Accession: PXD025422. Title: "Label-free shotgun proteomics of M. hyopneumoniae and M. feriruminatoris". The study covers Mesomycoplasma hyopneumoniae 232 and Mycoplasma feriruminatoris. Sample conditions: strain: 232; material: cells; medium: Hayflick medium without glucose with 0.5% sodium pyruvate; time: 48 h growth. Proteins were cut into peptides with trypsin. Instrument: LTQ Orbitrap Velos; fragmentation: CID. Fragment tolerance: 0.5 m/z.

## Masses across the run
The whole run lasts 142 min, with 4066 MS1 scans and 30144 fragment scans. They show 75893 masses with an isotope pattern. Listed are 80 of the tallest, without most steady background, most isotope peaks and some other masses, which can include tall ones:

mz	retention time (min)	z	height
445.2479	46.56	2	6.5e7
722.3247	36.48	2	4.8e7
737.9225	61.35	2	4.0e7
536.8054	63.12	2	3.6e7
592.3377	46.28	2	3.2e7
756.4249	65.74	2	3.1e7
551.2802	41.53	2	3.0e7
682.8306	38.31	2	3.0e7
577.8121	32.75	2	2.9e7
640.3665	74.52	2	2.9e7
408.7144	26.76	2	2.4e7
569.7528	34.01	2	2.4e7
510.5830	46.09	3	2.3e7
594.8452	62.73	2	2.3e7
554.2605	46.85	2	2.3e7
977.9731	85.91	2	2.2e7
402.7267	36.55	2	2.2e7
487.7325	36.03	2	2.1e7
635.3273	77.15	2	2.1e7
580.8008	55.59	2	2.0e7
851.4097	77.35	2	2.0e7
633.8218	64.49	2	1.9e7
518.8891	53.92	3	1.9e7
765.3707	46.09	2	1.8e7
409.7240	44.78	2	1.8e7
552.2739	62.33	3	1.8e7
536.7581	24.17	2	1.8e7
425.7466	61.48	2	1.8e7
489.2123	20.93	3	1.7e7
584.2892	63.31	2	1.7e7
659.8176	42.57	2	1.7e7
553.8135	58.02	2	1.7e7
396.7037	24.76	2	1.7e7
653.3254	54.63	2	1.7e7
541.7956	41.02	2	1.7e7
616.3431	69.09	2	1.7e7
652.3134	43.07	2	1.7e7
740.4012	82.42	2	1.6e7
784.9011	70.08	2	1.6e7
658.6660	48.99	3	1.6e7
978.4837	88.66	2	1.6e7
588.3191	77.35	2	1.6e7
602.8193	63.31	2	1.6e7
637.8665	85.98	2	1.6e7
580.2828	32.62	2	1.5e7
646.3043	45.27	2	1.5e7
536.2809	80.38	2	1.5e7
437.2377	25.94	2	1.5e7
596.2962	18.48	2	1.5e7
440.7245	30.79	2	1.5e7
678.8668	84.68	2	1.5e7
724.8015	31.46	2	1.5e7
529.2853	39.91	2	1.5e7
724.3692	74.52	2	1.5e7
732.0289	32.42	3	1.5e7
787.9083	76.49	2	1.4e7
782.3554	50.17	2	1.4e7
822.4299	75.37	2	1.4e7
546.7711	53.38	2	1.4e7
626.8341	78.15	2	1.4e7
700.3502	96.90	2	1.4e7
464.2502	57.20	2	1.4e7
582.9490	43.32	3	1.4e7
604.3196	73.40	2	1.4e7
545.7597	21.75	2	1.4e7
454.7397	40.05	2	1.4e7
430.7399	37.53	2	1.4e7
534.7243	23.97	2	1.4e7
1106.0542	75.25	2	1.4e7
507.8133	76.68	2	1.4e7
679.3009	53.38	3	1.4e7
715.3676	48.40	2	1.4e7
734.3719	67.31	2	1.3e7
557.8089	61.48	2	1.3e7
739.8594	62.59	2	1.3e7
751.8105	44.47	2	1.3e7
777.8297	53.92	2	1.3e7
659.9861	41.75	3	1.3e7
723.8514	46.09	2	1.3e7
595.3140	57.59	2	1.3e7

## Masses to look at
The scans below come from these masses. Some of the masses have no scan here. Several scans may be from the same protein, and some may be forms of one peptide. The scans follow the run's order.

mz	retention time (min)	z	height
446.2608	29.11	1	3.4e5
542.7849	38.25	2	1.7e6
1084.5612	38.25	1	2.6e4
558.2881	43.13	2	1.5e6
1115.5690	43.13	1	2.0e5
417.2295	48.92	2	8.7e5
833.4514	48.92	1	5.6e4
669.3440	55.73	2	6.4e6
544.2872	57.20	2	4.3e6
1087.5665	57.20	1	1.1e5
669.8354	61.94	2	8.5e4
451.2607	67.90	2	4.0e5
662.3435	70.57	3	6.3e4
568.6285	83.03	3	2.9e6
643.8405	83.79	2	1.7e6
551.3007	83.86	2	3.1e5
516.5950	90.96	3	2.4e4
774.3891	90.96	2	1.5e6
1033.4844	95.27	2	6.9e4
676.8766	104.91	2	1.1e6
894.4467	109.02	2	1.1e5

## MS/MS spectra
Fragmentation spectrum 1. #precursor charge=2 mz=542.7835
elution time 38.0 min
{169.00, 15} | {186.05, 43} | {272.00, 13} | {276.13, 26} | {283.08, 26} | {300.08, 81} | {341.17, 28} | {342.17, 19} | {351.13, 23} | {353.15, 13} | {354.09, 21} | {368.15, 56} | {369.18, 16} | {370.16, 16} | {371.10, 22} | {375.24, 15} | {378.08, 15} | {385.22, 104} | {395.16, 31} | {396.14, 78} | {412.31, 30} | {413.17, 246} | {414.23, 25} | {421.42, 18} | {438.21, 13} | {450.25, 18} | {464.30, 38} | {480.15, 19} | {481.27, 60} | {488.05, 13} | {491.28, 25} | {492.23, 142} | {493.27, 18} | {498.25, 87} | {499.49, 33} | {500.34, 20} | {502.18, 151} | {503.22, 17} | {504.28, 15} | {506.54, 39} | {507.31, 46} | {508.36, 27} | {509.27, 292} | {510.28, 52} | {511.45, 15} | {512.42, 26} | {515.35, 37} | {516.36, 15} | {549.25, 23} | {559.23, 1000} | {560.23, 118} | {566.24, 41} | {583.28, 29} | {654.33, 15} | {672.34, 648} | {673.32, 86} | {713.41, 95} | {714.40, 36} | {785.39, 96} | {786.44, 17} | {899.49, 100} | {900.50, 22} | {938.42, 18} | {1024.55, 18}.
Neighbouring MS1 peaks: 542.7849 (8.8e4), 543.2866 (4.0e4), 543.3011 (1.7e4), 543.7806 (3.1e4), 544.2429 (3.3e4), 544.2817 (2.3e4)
Likeliest peptide: ANNLIGPEEK (secure, 99%)
Protein: P146 adhesin like-protein, p97 paralog (p146, Q5ZZM3, Mesomycoplasma hyopneumoniae)
Fragment ions:
- b2+, 186.05
- y2+, 276.13
- b3-NH3+, 283.08
- b3+, 300.08
- a4+, 385.22
- b4-H2O+, 395.16
- b4-NH3+, 396.14
- b4+, 413.17
- b4+ isotope, 414.23
- a5+ or y9-H2O++, 498.25
- y4+, 502.18
- y4+ isotope, 503.22
- y9++, 507.31
- b5-NH3+, 509.27
- b5-NH3+ isotope, 510.28
- y5+, 559.23
- y5+ isotope, 560.23
- b6-NH3+, 566.24
- b6+, 583.28
- y6+, 672.34
- y6+ isotope, 673.32
- y7+, 785.39
- y7+ isotope, 786.44
- y8+, 899.49
- y8+ isotope, 900.50
- b9+, 938.42

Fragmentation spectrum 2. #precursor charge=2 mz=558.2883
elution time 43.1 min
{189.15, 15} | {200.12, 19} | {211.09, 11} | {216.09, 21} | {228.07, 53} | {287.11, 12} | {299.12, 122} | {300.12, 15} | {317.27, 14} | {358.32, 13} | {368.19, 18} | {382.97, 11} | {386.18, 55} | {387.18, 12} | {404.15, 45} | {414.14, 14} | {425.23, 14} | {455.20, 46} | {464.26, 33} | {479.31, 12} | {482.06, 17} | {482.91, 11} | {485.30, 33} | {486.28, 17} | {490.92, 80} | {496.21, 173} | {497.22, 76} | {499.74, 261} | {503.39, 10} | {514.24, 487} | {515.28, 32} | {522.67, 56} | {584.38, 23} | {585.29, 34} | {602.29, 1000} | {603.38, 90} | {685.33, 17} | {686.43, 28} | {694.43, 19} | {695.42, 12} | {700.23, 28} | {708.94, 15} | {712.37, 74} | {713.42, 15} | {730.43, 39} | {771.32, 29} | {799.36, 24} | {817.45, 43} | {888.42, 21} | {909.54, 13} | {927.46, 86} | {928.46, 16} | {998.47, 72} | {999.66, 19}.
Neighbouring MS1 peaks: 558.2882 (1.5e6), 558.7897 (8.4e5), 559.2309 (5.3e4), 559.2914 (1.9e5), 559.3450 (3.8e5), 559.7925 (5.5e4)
Likeliest peptide: NLASQPTSQAV (secure, 99%)
Protein: P146 adhesin like-protein, p97 paralog (p146, Q5ZZM3, Mesomycoplasma hyopneumoniae)
Fragment ions:
- y2+, 189.15
- b2+, 228.07
- b3+, 299.12
- y4+, 404.15
- b5-H2O+, 496.21
- b5+, 514.24
- b5+ isotope, 515.28
- y6-H2O+, 584.38
- y6-NH3+, 585.29
- y6+, 602.29
- y6+ isotope, 603.38
- y7+, 730.43
- a8+, 771.32
- y8+, 817.45
- y9+, 888.42
- b9+, 927.46
- b9+ isotope, 928.46
- b10+, 998.47
- b10+ isotope, 999.66

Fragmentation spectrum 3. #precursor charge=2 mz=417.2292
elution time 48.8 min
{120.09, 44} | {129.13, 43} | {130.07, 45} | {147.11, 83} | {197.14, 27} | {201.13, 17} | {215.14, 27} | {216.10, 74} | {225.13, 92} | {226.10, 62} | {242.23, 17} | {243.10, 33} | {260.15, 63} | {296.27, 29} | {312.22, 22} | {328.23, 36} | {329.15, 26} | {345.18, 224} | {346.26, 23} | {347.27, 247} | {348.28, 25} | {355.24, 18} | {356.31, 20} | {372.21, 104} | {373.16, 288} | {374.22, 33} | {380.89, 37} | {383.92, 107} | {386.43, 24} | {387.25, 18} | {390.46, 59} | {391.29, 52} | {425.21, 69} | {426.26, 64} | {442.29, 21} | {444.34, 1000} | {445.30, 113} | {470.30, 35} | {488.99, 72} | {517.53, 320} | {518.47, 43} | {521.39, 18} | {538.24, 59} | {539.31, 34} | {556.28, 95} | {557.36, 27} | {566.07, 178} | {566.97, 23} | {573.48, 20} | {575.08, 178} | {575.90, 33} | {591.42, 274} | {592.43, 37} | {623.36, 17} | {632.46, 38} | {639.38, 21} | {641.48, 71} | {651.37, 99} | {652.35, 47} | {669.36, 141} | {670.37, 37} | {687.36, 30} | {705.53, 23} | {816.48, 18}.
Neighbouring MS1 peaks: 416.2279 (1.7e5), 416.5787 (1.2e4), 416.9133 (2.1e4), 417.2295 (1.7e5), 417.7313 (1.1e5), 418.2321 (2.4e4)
Likeliest peptide: QNFPSLK (secure, 99%)
Protein: P146 adhesin like-protein, p97 paralog (p146, Q5ZZM3, Mesomycoplasma hyopneumoniae)
Fragment ions:
- F immonium, 120.09
- y1-H2O+, 129.13
- y1+, 147.11
- a2+, 215.14
- b2-H2O+, 225.13
- y2-H2O+, 242.23
- b2+, 243.10
- y2+, 260.15
- y5++, 296.27
- y3+, 347.27
- b3-H2O+, 372.21
- b3-NH3+, 373.16
- b3-NH3+ isotope, 374.22
- y4+, 444.34
- y4+ isotope, 445.30
- b4-NH3+, 470.30
- b5-H2O+, 556.28
- y5+, 591.42
- y5+ isotope, 592.43
- b6-H2O+, 669.36
- b6+, 687.36
- y6+, 705.53

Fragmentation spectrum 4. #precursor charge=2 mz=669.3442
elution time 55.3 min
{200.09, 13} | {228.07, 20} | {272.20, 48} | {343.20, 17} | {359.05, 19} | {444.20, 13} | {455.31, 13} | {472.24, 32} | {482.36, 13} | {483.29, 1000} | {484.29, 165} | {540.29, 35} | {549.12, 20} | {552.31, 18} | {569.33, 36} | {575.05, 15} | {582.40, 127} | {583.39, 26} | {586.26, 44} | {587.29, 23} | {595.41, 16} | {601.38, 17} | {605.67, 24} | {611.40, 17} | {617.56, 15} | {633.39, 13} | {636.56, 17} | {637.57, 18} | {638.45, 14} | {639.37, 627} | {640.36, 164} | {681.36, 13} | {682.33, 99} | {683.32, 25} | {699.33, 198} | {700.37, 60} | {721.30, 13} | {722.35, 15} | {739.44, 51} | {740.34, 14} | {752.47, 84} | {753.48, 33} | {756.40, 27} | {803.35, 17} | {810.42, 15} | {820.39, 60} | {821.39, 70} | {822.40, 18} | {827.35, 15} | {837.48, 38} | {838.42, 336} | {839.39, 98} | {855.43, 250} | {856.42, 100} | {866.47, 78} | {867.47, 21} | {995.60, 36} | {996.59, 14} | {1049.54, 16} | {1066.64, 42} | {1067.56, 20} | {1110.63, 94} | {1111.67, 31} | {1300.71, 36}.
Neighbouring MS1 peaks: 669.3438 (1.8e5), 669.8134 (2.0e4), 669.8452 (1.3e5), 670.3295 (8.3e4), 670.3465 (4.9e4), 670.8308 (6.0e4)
Likeliest peptide: NLDENIGVPNPR (secure, 99%)
Protein: P146 adhesin like-protein, p97 paralog (p146, Q5ZZM3, Mesomycoplasma hyopneumoniae)
Fragment ions:
- b2+, 228.07
- y2+, 272.20
- b4+, 472.24
- y4+, 483.29
- y4+ isotope, 484.29
- b5-NH3+, 569.33
- y5+, 582.40
- y5+ isotope, 583.39
- b5+, 586.26
- b5+ isotope, 587.29
- y6+, 639.37
- y6+ isotope, 640.36
- b6-NH3+, 682.33
- b6-NH3+ isotope, 683.32
- b6+, 699.33
- b6+ isotope, 700.37
- b7-NH3+, 739.44
- b7-NH3+ isotope, 740.34
- y7+, 752.47
- y7+ isotope, 753.48
- b7+, 756.40
- b8-H2O+, 837.48
- b8-NH3+, 838.42
- b8-NH3+ isotope, 839.39
- b8+, 855.43
- b8+ isotope, 856.42
- y8+, 866.47
- y8+ isotope, 867.47
- y9+, 995.60
- y9+ isotope, 996.59
- b10+, 1066.64
- b10+ isotope, 1067.56
- y10+, 1110.63
- y10+ isotope, 1111.67

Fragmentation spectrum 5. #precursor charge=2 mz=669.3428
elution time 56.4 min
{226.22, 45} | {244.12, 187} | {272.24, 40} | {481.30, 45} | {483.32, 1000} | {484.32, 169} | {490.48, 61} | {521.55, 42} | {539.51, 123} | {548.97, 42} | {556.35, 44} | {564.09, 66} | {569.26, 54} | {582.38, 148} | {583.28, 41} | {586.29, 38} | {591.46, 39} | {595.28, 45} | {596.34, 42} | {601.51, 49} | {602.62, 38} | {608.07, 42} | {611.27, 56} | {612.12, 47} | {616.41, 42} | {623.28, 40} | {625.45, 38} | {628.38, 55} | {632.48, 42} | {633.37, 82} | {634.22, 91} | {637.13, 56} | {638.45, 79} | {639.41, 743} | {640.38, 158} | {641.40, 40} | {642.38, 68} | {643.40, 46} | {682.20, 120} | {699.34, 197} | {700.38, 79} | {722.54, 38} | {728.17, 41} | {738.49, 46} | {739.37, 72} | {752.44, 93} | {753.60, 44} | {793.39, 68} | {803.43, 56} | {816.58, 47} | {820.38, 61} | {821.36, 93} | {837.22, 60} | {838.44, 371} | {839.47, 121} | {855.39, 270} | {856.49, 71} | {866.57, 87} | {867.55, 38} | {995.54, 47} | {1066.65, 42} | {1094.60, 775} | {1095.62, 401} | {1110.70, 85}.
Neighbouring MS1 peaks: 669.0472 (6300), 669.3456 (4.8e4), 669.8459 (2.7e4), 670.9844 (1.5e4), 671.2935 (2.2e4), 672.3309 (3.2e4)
Same precursor as scan 4. Recurring here: scan 4's y2+, y4+, y5+, y6+, y7+, y8+, y9+ and y10+.
Likeliest peptide: NLDENIGVPNPR (secure, 99%)
Protein: P146 adhesin like-protein, p97 paralog (p146, Q5ZZM3, Mesomycoplasma hyopneumoniae)
Fragment ions:
- y2+, 272.24
- y4+, 483.32
- y4+ isotope, 484.32
- b5-NH3+, 569.26
- y5+, 582.38
- y5+ isotope, 583.28
- b5+, 586.29
- y6+, 639.41
- y6+ isotope, 640.38
- b6+, 699.34
- b6+ isotope, 700.38
- b7-NH3+, 739.37
- y7+, 752.44
- y7+ isotope, 753.60
- b8-NH3+, 838.44
- b8-NH3+ isotope, 839.47
- b8+, 855.39
- b8+ isotope, 856.49
- y8+, 866.57
- y8+ isotope, 867.55
- y9+, 995.54
- b10+, 1066.65
- y10+, 1110.70

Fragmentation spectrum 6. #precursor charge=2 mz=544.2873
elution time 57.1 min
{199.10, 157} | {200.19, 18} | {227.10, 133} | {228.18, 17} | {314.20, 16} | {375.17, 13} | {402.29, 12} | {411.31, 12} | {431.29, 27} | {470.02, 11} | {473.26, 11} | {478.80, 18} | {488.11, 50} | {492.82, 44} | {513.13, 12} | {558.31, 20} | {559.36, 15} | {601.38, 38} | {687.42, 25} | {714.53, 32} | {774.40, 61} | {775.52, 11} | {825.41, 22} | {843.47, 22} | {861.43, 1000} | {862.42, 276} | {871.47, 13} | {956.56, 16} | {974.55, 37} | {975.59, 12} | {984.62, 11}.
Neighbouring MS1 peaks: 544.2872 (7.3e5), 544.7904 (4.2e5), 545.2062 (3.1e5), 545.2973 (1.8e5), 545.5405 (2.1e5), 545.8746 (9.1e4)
Likeliest peptide: IISSEFTYK (secure, 99%)
Protein: P146 adhesin like-protein, p97 paralog (p146, Q5ZZM3, Mesomycoplasma hyopneumoniae)
Fragment ions:
- a2+, 199.10
- b2+, 227.10
- y7++, 431.29
- y8++, 488.11
- y5+, 687.42
- y6+, 774.40
- y6+ isotope, 775.52
- y7-H2O+, 843.47
- y7+, 861.43
- y7+ isotope, 862.42
- y8+, 974.55
- y8+ isotope, 975.59

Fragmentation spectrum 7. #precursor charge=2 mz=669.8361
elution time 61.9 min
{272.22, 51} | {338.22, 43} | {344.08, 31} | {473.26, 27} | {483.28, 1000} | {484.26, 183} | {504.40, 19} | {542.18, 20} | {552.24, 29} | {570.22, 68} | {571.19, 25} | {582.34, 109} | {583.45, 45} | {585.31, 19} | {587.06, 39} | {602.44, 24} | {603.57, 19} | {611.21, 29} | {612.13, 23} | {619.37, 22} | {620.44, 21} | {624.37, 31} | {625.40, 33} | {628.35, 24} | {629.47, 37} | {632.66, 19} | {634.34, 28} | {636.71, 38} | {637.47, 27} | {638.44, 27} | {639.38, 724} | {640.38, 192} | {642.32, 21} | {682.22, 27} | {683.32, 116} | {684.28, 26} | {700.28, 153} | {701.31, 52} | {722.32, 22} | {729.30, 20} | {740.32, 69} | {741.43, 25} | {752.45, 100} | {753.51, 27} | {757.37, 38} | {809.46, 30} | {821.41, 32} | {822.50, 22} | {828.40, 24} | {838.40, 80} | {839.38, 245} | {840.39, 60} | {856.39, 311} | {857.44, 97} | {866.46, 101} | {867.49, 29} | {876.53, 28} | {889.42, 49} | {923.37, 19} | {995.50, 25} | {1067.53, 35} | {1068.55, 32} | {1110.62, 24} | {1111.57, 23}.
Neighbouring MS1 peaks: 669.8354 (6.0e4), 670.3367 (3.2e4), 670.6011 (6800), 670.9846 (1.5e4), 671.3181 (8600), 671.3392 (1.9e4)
Against scan 4, the neutral mass is about 0.98 Da heavier. The peaks in common include that scan's y2+, y4+, y5+, y6+, y7+, y8+, y9+ and y10+.
Likeliest peptide: N(+0.98)LDENIGVPNPR (secure, 98%)
Protein: P146 adhesin like-protein, p97 paralog (p146, Q5ZZM3, Mesomycoplasma hyopneumoniae)
Fragment ions:
- y2+, 272.22
- b3+, 344.08
- b4+, 473.26
- y4+, 483.28
- y4+ isotope, 484.26
- b5-NH3+, 570.22
- b5-NH3+ isotope, 571.19
- y5+, 582.34
- y5+ isotope, 583.45
- y6+, 639.38
- y6+ isotope, 640.38
- b6-H2O+, 682.22
- b6-NH3+, 683.32
- b6-NH3+ isotope, 684.28
- b6+, 700.28
- b6+ isotope, 701.31
- a7+, 729.30
- b7-NH3+, 740.32
- b7-NH3+ isotope, 741.43
- y7+, 752.45
- y7+ isotope, 753.51
- b7+, 757.37
- a8+, 828.40
- b8-H2O+, 838.40
- b8-NH3+, 839.38
- b8-NH3+ isotope, 840.39
- b8+, 856.39
- b8+ isotope, 857.44
- y8+, 866.46
- y8+ isotope, 867.49
- y9+, 995.50
- b10+, 1067.53
- y10+, 1110.62

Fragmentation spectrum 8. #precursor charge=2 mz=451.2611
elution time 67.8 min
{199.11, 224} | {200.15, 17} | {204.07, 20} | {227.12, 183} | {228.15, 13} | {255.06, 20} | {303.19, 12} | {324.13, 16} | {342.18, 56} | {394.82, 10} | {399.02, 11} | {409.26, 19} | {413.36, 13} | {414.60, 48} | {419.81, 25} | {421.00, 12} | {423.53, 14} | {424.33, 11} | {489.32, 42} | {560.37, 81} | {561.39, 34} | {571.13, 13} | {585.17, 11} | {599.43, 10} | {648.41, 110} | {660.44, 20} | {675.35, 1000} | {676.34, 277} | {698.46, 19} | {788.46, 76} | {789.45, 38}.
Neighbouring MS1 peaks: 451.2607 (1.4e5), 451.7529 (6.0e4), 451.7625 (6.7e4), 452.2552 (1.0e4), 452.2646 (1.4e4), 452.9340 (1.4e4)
Likeliest peptide: LLDAWVGK (secure, 99%)
Protein: P146 adhesin like-protein, p97 paralog (p146, Q5ZZM3, Mesomycoplasma hyopneumoniae)
Fragment ions:
- a2+, 199.11
- b2+, 227.12
- y3+, 303.19
- b3+, 342.18
- y4+, 489.32
- y5+, 560.37
- y5+ isotope, 561.39
- y6+, 675.35
- y6+ isotope, 676.34
- y7+, 788.46
- y7+ isotope, 789.45

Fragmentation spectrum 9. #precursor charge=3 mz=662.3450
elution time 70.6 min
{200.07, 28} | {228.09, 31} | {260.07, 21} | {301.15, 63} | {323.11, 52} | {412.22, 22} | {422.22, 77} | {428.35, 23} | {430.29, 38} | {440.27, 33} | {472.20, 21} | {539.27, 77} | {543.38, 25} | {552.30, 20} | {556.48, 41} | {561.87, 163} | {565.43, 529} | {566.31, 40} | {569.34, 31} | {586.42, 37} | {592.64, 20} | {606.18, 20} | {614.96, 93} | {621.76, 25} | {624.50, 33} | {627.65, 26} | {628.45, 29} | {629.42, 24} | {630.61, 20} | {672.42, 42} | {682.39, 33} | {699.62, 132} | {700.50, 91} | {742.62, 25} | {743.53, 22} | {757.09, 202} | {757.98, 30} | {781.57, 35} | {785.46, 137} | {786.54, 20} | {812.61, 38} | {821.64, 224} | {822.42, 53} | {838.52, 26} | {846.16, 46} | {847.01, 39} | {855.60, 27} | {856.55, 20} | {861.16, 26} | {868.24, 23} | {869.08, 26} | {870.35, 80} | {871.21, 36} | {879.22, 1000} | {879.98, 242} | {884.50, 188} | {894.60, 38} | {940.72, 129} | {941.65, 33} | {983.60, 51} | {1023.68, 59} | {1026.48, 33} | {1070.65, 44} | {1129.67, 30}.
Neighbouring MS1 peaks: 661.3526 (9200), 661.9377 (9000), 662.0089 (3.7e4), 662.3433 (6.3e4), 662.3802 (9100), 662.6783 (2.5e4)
Likeliest peptide: NLDENIGVPNPRFEEIK as its M+1 isotope (secure, 99%)
Protein: P146 adhesin like-protein, p97 paralog (p146, Q5ZZM3, Mesomycoplasma hyopneumoniae)
Fragment ions:
- a2+, 200.07
- b2+, 228.09
- b8++, 428.35
- b4+, 472.20
- y9++, 565.43
- y10++, 614.96
- b6-NH3+, 682.39
- y12++ or b6+, 699.62
- y13++, 757.09
- y14++ or y6+, 821.64
- b8+, 855.60
- y15-H2O++ or y15-NH3++, 870.35
- y15++, 879.22
- y9+, 1129.67

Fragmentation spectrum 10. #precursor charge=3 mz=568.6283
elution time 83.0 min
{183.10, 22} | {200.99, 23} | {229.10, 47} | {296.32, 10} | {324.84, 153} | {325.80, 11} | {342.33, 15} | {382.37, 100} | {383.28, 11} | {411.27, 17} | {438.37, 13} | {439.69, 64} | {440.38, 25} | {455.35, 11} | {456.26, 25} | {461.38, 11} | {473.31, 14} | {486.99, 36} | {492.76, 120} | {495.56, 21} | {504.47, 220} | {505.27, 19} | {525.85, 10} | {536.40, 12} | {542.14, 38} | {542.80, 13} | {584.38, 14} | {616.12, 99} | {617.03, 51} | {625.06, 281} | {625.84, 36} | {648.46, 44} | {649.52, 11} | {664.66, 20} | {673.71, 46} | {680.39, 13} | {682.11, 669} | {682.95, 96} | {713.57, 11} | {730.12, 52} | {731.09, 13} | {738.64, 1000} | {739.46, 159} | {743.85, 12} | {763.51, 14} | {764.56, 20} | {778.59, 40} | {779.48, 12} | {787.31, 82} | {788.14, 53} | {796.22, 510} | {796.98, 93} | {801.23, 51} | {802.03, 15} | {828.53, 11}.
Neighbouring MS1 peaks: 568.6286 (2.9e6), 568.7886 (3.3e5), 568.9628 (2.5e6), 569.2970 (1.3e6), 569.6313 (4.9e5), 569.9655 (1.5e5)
Likeliest peptide: LDLNQIEDDGIFRR (secure, 99%)
Protein: P146 adhesin like-protein, p97 paralog (p146, Q5ZZM3, Mesomycoplasma hyopneumoniae)
Fragment ions:
- a2+, 200.99
- b2+, 229.10
- y5++, 324.84
- y6++, 382.37
- y7++, 439.69
- b4+, 456.26
- y12+++, 492.76
- y8++, 504.47
- y10-H2O++ or y10-NH3++, 616.12
- y10++, 625.06
- y5+, 648.46
- y5+ isotope, 649.52
- y11++, 682.11
- y12++, 738.64
- y13-H2O++ or y13-NH3++, 787.31
- y13++, 796.22

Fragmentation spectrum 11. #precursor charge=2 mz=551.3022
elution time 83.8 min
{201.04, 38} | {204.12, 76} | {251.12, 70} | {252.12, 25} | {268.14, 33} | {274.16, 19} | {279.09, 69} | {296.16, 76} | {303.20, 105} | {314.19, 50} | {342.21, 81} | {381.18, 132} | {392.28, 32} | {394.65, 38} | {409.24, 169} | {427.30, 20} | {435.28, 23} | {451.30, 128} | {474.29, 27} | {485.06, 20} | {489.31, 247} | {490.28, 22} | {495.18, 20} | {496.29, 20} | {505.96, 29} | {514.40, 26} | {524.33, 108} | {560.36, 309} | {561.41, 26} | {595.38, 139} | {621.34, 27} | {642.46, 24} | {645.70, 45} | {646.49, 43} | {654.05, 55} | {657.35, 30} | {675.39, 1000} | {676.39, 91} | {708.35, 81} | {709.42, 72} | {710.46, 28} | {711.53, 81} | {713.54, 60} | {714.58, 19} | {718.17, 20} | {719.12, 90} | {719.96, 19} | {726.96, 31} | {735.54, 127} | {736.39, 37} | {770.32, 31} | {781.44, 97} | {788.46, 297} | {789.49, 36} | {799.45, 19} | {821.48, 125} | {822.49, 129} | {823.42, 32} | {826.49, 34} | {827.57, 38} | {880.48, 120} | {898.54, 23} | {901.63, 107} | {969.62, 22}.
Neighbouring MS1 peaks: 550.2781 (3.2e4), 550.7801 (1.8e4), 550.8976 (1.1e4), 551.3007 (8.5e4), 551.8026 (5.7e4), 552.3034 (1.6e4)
Against scan 8, this peptide measures about 200.08 Da heavier. Shared peaks include that scan's y3+, y4+, y5+, y6+ and y7+. Moved by the same mass: that scan's b2+ to 427.30 (b4+ here).
Likeliest peptide: EALLDAWVGK (secure, 99%)
Protein: P146 adhesin like-protein, p97 paralog (p146, Q5ZZM3, Mesomycoplasma hyopneumoniae)
Fragment ions:
- b2+, 201.04
- y2+, 204.12
- b3-H2O+, 296.16
- y3+, 303.20
- b3+, 314.19
- b4-H2O+, 409.24
- b4+, 427.30
- y8++, 451.30
- y4+, 489.31
- y4+ isotope, 490.28
- b5-H2O+, 524.33
- y5+, 560.36
- y5+ isotope, 561.41
- b6-H2O+, 595.38
- y6-H2O+, 657.35
- y6+, 675.39
- y6+ isotope, 676.39
- b7-H2O+, 781.44
- y7+, 788.46
- y7+ isotope, 789.49
- b7+, 799.45
- b8-H2O+, 880.48
- b8+, 898.54
- y8+, 901.63

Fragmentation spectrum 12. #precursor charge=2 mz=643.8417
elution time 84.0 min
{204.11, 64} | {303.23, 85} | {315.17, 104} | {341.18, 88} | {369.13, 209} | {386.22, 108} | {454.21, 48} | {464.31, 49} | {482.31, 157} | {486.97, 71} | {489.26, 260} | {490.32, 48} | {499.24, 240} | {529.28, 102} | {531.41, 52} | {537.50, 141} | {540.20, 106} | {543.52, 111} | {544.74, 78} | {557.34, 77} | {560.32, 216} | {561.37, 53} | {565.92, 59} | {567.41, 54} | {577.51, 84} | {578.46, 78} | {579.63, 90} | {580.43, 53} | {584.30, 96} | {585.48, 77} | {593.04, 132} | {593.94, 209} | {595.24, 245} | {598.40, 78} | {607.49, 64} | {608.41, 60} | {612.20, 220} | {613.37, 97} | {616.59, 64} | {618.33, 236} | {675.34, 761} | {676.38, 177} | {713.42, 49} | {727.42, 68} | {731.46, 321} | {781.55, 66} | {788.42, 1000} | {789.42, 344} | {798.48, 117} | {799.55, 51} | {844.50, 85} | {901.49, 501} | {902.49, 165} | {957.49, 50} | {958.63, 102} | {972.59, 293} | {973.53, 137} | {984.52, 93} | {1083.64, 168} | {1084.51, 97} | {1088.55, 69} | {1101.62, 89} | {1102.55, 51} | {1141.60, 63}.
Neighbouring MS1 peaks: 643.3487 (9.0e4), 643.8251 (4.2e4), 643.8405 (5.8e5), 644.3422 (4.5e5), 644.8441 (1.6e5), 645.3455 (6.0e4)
Against scan 11, this peptide measures about 185.08 Da heavier. The peaks in common include that scan's y2+, y3+, y4+, y5+, y6+, y7+ and y8+. Moved by the same mass: scan 11's b2+ to 386.22 (b4+ here), b3+ to 499.24 (b5+ here), b4+ to 612.20 (b6+ here), b7+ to 984.52 (b9+ here), b8+ to 1083.64 (b10+ here).
Likeliest peptide: ANEALLDAWVGK (secure, 99%)
Protein: P146 adhesin like-protein, p97 paralog (p146, Q5ZZM3, Mesomycoplasma hyopneumoniae)
Fragment ions:
- y2+, 204.11
- y3+, 303.23
- b3+, 315.17
- b4-NH3+, 369.13
- b4+, 386.22
- b5-NH3+, 482.31
- y9++, 486.97
- y4+, 489.26
- y4+ isotope, 490.32
- b5+, 499.24
- y5+, 560.32
- y5+ isotope, 561.37
- a6+, 584.30
- b6-NH3+, 595.24
- b6+, 612.20
- b6+ isotope, 613.37
- y6+, 675.34
- y6+ isotope, 676.38
- b7+, 727.42
- y7+, 788.42
- y7+ isotope, 789.42
- b8+, 798.48
- b8+ isotope, 799.55
- y8+, 901.49
- y8+ isotope, 902.49
- y9+, 972.59
- y9+ isotope, 973.53
- b9+, 984.52
- b10+, 1083.64
- b10+ isotope, 1084.51
- y10+, 1101.62
- y10+ isotope, 1102.55

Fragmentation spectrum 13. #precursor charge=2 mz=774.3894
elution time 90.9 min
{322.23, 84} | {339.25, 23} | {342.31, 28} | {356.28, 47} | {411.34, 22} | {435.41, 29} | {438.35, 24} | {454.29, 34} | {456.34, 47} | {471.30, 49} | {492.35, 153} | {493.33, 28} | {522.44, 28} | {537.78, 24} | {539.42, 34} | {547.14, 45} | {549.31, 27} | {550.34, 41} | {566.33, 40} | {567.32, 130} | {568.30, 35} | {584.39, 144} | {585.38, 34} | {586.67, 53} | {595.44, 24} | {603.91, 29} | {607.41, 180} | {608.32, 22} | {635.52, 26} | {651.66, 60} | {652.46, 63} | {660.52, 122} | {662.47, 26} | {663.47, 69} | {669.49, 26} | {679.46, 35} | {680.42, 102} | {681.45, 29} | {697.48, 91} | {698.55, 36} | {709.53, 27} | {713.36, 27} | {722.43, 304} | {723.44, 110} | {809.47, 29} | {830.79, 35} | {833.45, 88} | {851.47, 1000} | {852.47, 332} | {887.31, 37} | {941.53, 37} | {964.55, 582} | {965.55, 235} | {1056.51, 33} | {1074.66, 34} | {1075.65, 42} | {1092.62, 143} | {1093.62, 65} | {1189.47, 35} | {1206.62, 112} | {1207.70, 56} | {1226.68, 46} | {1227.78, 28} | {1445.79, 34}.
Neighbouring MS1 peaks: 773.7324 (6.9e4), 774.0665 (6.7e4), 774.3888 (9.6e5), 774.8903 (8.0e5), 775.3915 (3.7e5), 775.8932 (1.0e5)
Against scan 10, the neutral mass is about 156.10 Da lighter. Recurring here: scan 10's b4+. Shifted by that mass, divided by the ion's charge: that scan's y5+ to 492.35 (y4+ here), y11++ to 603.91 (y10++ here), y12++ to 660.52 (y11++ here).
Likeliest peptide: LDLNQIEDDGIFR (secure, 99%)
Protein: P146 adhesin like-protein, p97 paralog (p146, Q5ZZM3, Mesomycoplasma hyopneumoniae)
Fragment ions:
- y2+, 322.23
- b3+, 342.31
- y3+, 435.41
- b4-H2O+, 438.35
- b4+, 456.34
- y4+, 492.35
- y4+ isotope, 493.33
- b5-H2O+, 566.33
- b5-NH3+, 567.32
- b5-NH3+ isotope, 568.30
- b5+, 584.39
- b5+ isotope, 585.38
- y10++, 603.91
- y5+, 607.41
- y5+ isotope, 608.32
- y11++, 660.52
- a6+, 669.49
- b6-H2O+, 679.46
- b6-NH3+, 680.42
- b6-NH3+ isotope, 681.45
- b6+, 697.48
- b6+ isotope, 698.55
- y6+, 722.43
- y6+ isotope, 723.44
- b7-NH3+, 809.47
- y7-H2O+, 833.45
- y7+, 851.47
- y7+ isotope, 852.47
- b8+, 941.53
- y8+, 964.55
- y8+ isotope, 965.55
- b9+, 1056.51
- y9-H2O+, 1074.66
- y9-NH3+, 1075.65
- y9+, 1092.62
- y9+ isotope, 1093.62
- y10+, 1206.62
- y10+ isotope, 1207.70
- b11+, 1226.68
- b11+ isotope, 1227.78

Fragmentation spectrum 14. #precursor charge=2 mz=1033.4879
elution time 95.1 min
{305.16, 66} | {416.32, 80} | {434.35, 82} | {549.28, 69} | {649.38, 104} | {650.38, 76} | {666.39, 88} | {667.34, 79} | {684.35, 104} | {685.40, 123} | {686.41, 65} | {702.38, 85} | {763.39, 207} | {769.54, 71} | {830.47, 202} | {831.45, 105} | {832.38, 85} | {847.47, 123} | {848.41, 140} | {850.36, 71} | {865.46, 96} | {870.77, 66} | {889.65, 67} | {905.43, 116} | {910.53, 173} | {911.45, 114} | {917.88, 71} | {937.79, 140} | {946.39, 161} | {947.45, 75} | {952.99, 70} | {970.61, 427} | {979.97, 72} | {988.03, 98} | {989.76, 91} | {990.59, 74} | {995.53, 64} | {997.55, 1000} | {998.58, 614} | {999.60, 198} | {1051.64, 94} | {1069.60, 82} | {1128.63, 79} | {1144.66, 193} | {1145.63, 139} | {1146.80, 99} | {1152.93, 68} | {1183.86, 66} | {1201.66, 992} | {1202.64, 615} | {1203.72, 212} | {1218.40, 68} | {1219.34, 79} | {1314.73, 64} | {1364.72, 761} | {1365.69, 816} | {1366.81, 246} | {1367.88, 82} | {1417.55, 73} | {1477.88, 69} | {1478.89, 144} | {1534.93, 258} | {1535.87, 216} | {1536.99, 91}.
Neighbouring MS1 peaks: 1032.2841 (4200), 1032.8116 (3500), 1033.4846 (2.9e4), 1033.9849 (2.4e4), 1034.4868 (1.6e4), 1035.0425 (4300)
Likeliest peptide: SSNN(+0.98)QGIYGFSFNNQFLK (uncertain, 40%); or SSNNQ(+0.98)GIYGFSFNNQFLK (outside chance, 35%); or SSN(+0.98)NQGIYGFSFNNQFLK (outside chance, 15%)
Protein: P146 adhesin like-protein, p97 paralog (p146, Q5ZZM3, Mesomycoplasma hyopneumoniae)
Fragment ions, taking the likeliest candidate:
- y5+, 649.38
- b7-H2O+, 684.35
- b7-NH3+, 685.40
- b7-NH3+ isotope, 686.41
- b7+, 702.38
- y6+, 763.39
- b8-H2O+, 847.47
- b8-NH3+, 848.41
- b8+, 865.46
- y15++, 889.65
- b9-NH3+, 905.43
- y7+, 910.53
- y7+ isotope, 911.45
- y8+, 997.55
- y8+ isotope, 998.58
- b10+, 1069.60
- a11+, 1128.63
- y9+, 1144.66
- y9+ isotope, 1145.63
- y10+, 1201.66
- y10+ isotope, 1202.64
- y11+, 1364.72
- y11+ isotope, 1365.69
- b13+, 1417.55
- y12+, 1477.88
- y13+, 1534.93
- y13+ isotope, 1535.87

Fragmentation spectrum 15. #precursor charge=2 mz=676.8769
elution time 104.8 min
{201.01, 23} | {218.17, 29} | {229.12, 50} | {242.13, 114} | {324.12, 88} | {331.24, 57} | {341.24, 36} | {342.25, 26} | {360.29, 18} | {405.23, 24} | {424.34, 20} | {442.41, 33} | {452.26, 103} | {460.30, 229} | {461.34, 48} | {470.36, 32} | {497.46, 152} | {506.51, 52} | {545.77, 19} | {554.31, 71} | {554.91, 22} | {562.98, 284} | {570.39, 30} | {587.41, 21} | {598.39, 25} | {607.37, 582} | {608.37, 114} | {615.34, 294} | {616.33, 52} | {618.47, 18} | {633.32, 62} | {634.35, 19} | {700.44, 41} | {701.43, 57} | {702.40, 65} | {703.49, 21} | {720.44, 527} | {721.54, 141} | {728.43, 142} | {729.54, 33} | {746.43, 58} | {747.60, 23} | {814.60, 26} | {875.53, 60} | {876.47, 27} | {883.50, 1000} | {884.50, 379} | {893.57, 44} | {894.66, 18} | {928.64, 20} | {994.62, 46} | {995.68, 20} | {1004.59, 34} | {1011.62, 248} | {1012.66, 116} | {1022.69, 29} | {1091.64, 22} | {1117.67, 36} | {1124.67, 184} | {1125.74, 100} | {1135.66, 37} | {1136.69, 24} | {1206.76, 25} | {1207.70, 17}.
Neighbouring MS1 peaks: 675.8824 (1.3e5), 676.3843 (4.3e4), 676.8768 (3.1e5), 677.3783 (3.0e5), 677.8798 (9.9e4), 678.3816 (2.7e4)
Likeliest peptide: EVLQYLFEIAK (secure, 99%)
Protein: P146 adhesin like-protein, p97 paralog (p146, Q5ZZM3, Mesomycoplasma hyopneumoniae)
Fragment ions:
- y2+, 218.17
- b2+, 229.12
- b3-H2O+, 324.12
- y3+, 331.24
- b3+, 342.25
- b4-H2O+, 452.26
- y4+, 460.30
- y4+ isotope, 461.34
- b4+, 470.36
- y8-H2O++, 497.46
- y9++, 562.98
- y5+, 607.37
- y5+ isotope, 608.37
- b5-H2O+, 615.34
- b5+, 633.32
- b5+ isotope, 634.35
- y6-H2O+, 702.40
- y6+, 720.44
- y6+ isotope, 721.54
- b6-H2O+, 728.43
- b6+, 746.43
- b6+ isotope, 747.60
- b7-H2O+, 875.53
- y7+, 883.50
- y7+ isotope, 884.50
- b7+, 893.57
- b7+ isotope, 894.66
- b8-H2O+, 1004.59
- y8+, 1011.62
- y8+ isotope, 1012.66
- b9-H2O+, 1117.67
- y9+, 1124.67
- y9+ isotope, 1125.74
- b9+, 1135.66
- b9+ isotope, 1136.69

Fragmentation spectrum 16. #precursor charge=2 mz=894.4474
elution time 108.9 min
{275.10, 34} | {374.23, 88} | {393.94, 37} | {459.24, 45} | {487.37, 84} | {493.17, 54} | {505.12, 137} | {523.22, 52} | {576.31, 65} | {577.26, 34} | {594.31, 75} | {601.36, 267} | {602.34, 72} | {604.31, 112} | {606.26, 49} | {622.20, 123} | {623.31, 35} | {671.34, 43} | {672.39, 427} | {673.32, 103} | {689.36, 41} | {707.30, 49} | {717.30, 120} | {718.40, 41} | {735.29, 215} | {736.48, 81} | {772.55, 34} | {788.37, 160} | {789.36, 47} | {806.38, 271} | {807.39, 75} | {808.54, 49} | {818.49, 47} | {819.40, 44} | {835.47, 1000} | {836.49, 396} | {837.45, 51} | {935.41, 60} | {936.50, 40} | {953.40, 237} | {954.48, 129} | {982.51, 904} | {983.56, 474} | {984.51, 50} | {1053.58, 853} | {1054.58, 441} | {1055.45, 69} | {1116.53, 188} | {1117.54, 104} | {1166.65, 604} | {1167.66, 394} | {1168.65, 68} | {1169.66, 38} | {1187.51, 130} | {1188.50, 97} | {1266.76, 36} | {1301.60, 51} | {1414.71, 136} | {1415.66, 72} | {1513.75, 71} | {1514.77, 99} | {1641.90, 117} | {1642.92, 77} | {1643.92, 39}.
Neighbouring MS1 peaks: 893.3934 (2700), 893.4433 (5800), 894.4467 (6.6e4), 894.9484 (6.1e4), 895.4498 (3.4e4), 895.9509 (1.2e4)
Likeliest peptide: EDYDVLAFYANLVQK (secure, 99%)
Protein: P146 adhesin like-protein, p97 paralog (p146, Q5ZZM3, Mesomycoplasma hyopneumoniae)
Fragment ions:
- y2+, 275.10
- y3+, 374.23
- y4+, 487.37
- b4-H2O+, 505.12
- b4+, 523.22
- a5+, 594.31
- y5+, 601.36
- y5+ isotope, 602.34
- b5-H2O+, 604.31
- b5+, 622.20
- b5+ isotope, 623.31
- y6+, 672.39
- y6+ isotope, 673.32
- a6+, 707.30
- b6-H2O+, 717.30
- b6-H2O+ isotope, 718.40
- b6+, 735.29
- b6+ isotope, 736.48
- y13++, 772.55
- b7-H2O+, 788.37
- b7+, 806.38
- b7+ isotope, 807.39
- y7-NH3+, 818.49
- y7+, 835.47
- y7+ isotope, 836.49
- b8-H2O+, 935.41
- b8-H2O+ isotope, 936.50
- b8+, 953.40
- b8+ isotope, 954.48
- y8+, 982.51
- y8+ isotope, 983.56
- y9+, 1053.58
- y9+ isotope, 1054.58
- b9+, 1116.53
- b9+ isotope, 1117.54
- y10+, 1166.65
- y10+ isotope, 1167.66
- b10+, 1187.51
- b10+ isotope, 1188.50
- b11+, 1301.60
- b12+, 1414.71
- b12+ isotope, 1415.66
- b13+, 1513.75
- b14+ or y14-NH3+, 1641.90

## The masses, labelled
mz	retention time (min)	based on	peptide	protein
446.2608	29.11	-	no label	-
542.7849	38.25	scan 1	ANNLIGPEEK	p146
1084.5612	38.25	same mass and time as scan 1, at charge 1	ANNLIGPEEK	p146
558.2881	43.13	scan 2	NLASQPTSQAV	p146
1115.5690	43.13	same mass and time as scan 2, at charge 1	NLASQPTSQAV	p146
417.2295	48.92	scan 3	QNFPSLK	p146
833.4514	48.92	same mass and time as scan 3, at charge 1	QNFPSLK	p146
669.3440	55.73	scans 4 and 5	NLDENIGVPNPR	p146
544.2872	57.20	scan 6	IISSEFTYK	p146
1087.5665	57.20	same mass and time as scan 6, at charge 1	IISSEFTYK	p146
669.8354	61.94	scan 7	N(+0.98)LDENIGVPNPR	p146
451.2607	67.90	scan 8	LLDAWVGK	p146
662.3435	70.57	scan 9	NLDENIGVPNPRFEEIK as its M+1 isotope	p146
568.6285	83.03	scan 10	LDLNQIEDDGIFRR	p146
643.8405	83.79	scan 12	ANEALLDAWVGK	p146
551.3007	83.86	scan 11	EALLDAWVGK	p146
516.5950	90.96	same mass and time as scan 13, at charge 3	LDLNQIEDDGIFR	p146
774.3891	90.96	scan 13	LDLNQIEDDGIFR	p146
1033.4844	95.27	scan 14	SSNN(+0.98)QGIYGFSFNNQFLK (site uncertain)	p146
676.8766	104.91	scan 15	EVLQYLFEIAK	p146
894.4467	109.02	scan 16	EDYDVLAFYANLVQK	p146

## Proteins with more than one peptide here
- Scans 1, 2, 3, 4, 5, 6, 7, 8, 9, 10, 11, 12, 13, 14, 15 and 16: 14 peptides of P146 adhesin like-protein, p97 paralog (p146, Q5ZZM3, Mesomycoplasma hyopneumoniae). These scans cover residues 665-675, 724-740, 742-750, 755-773, 801-815, 819-853 and 863-880 of its 1317 residues.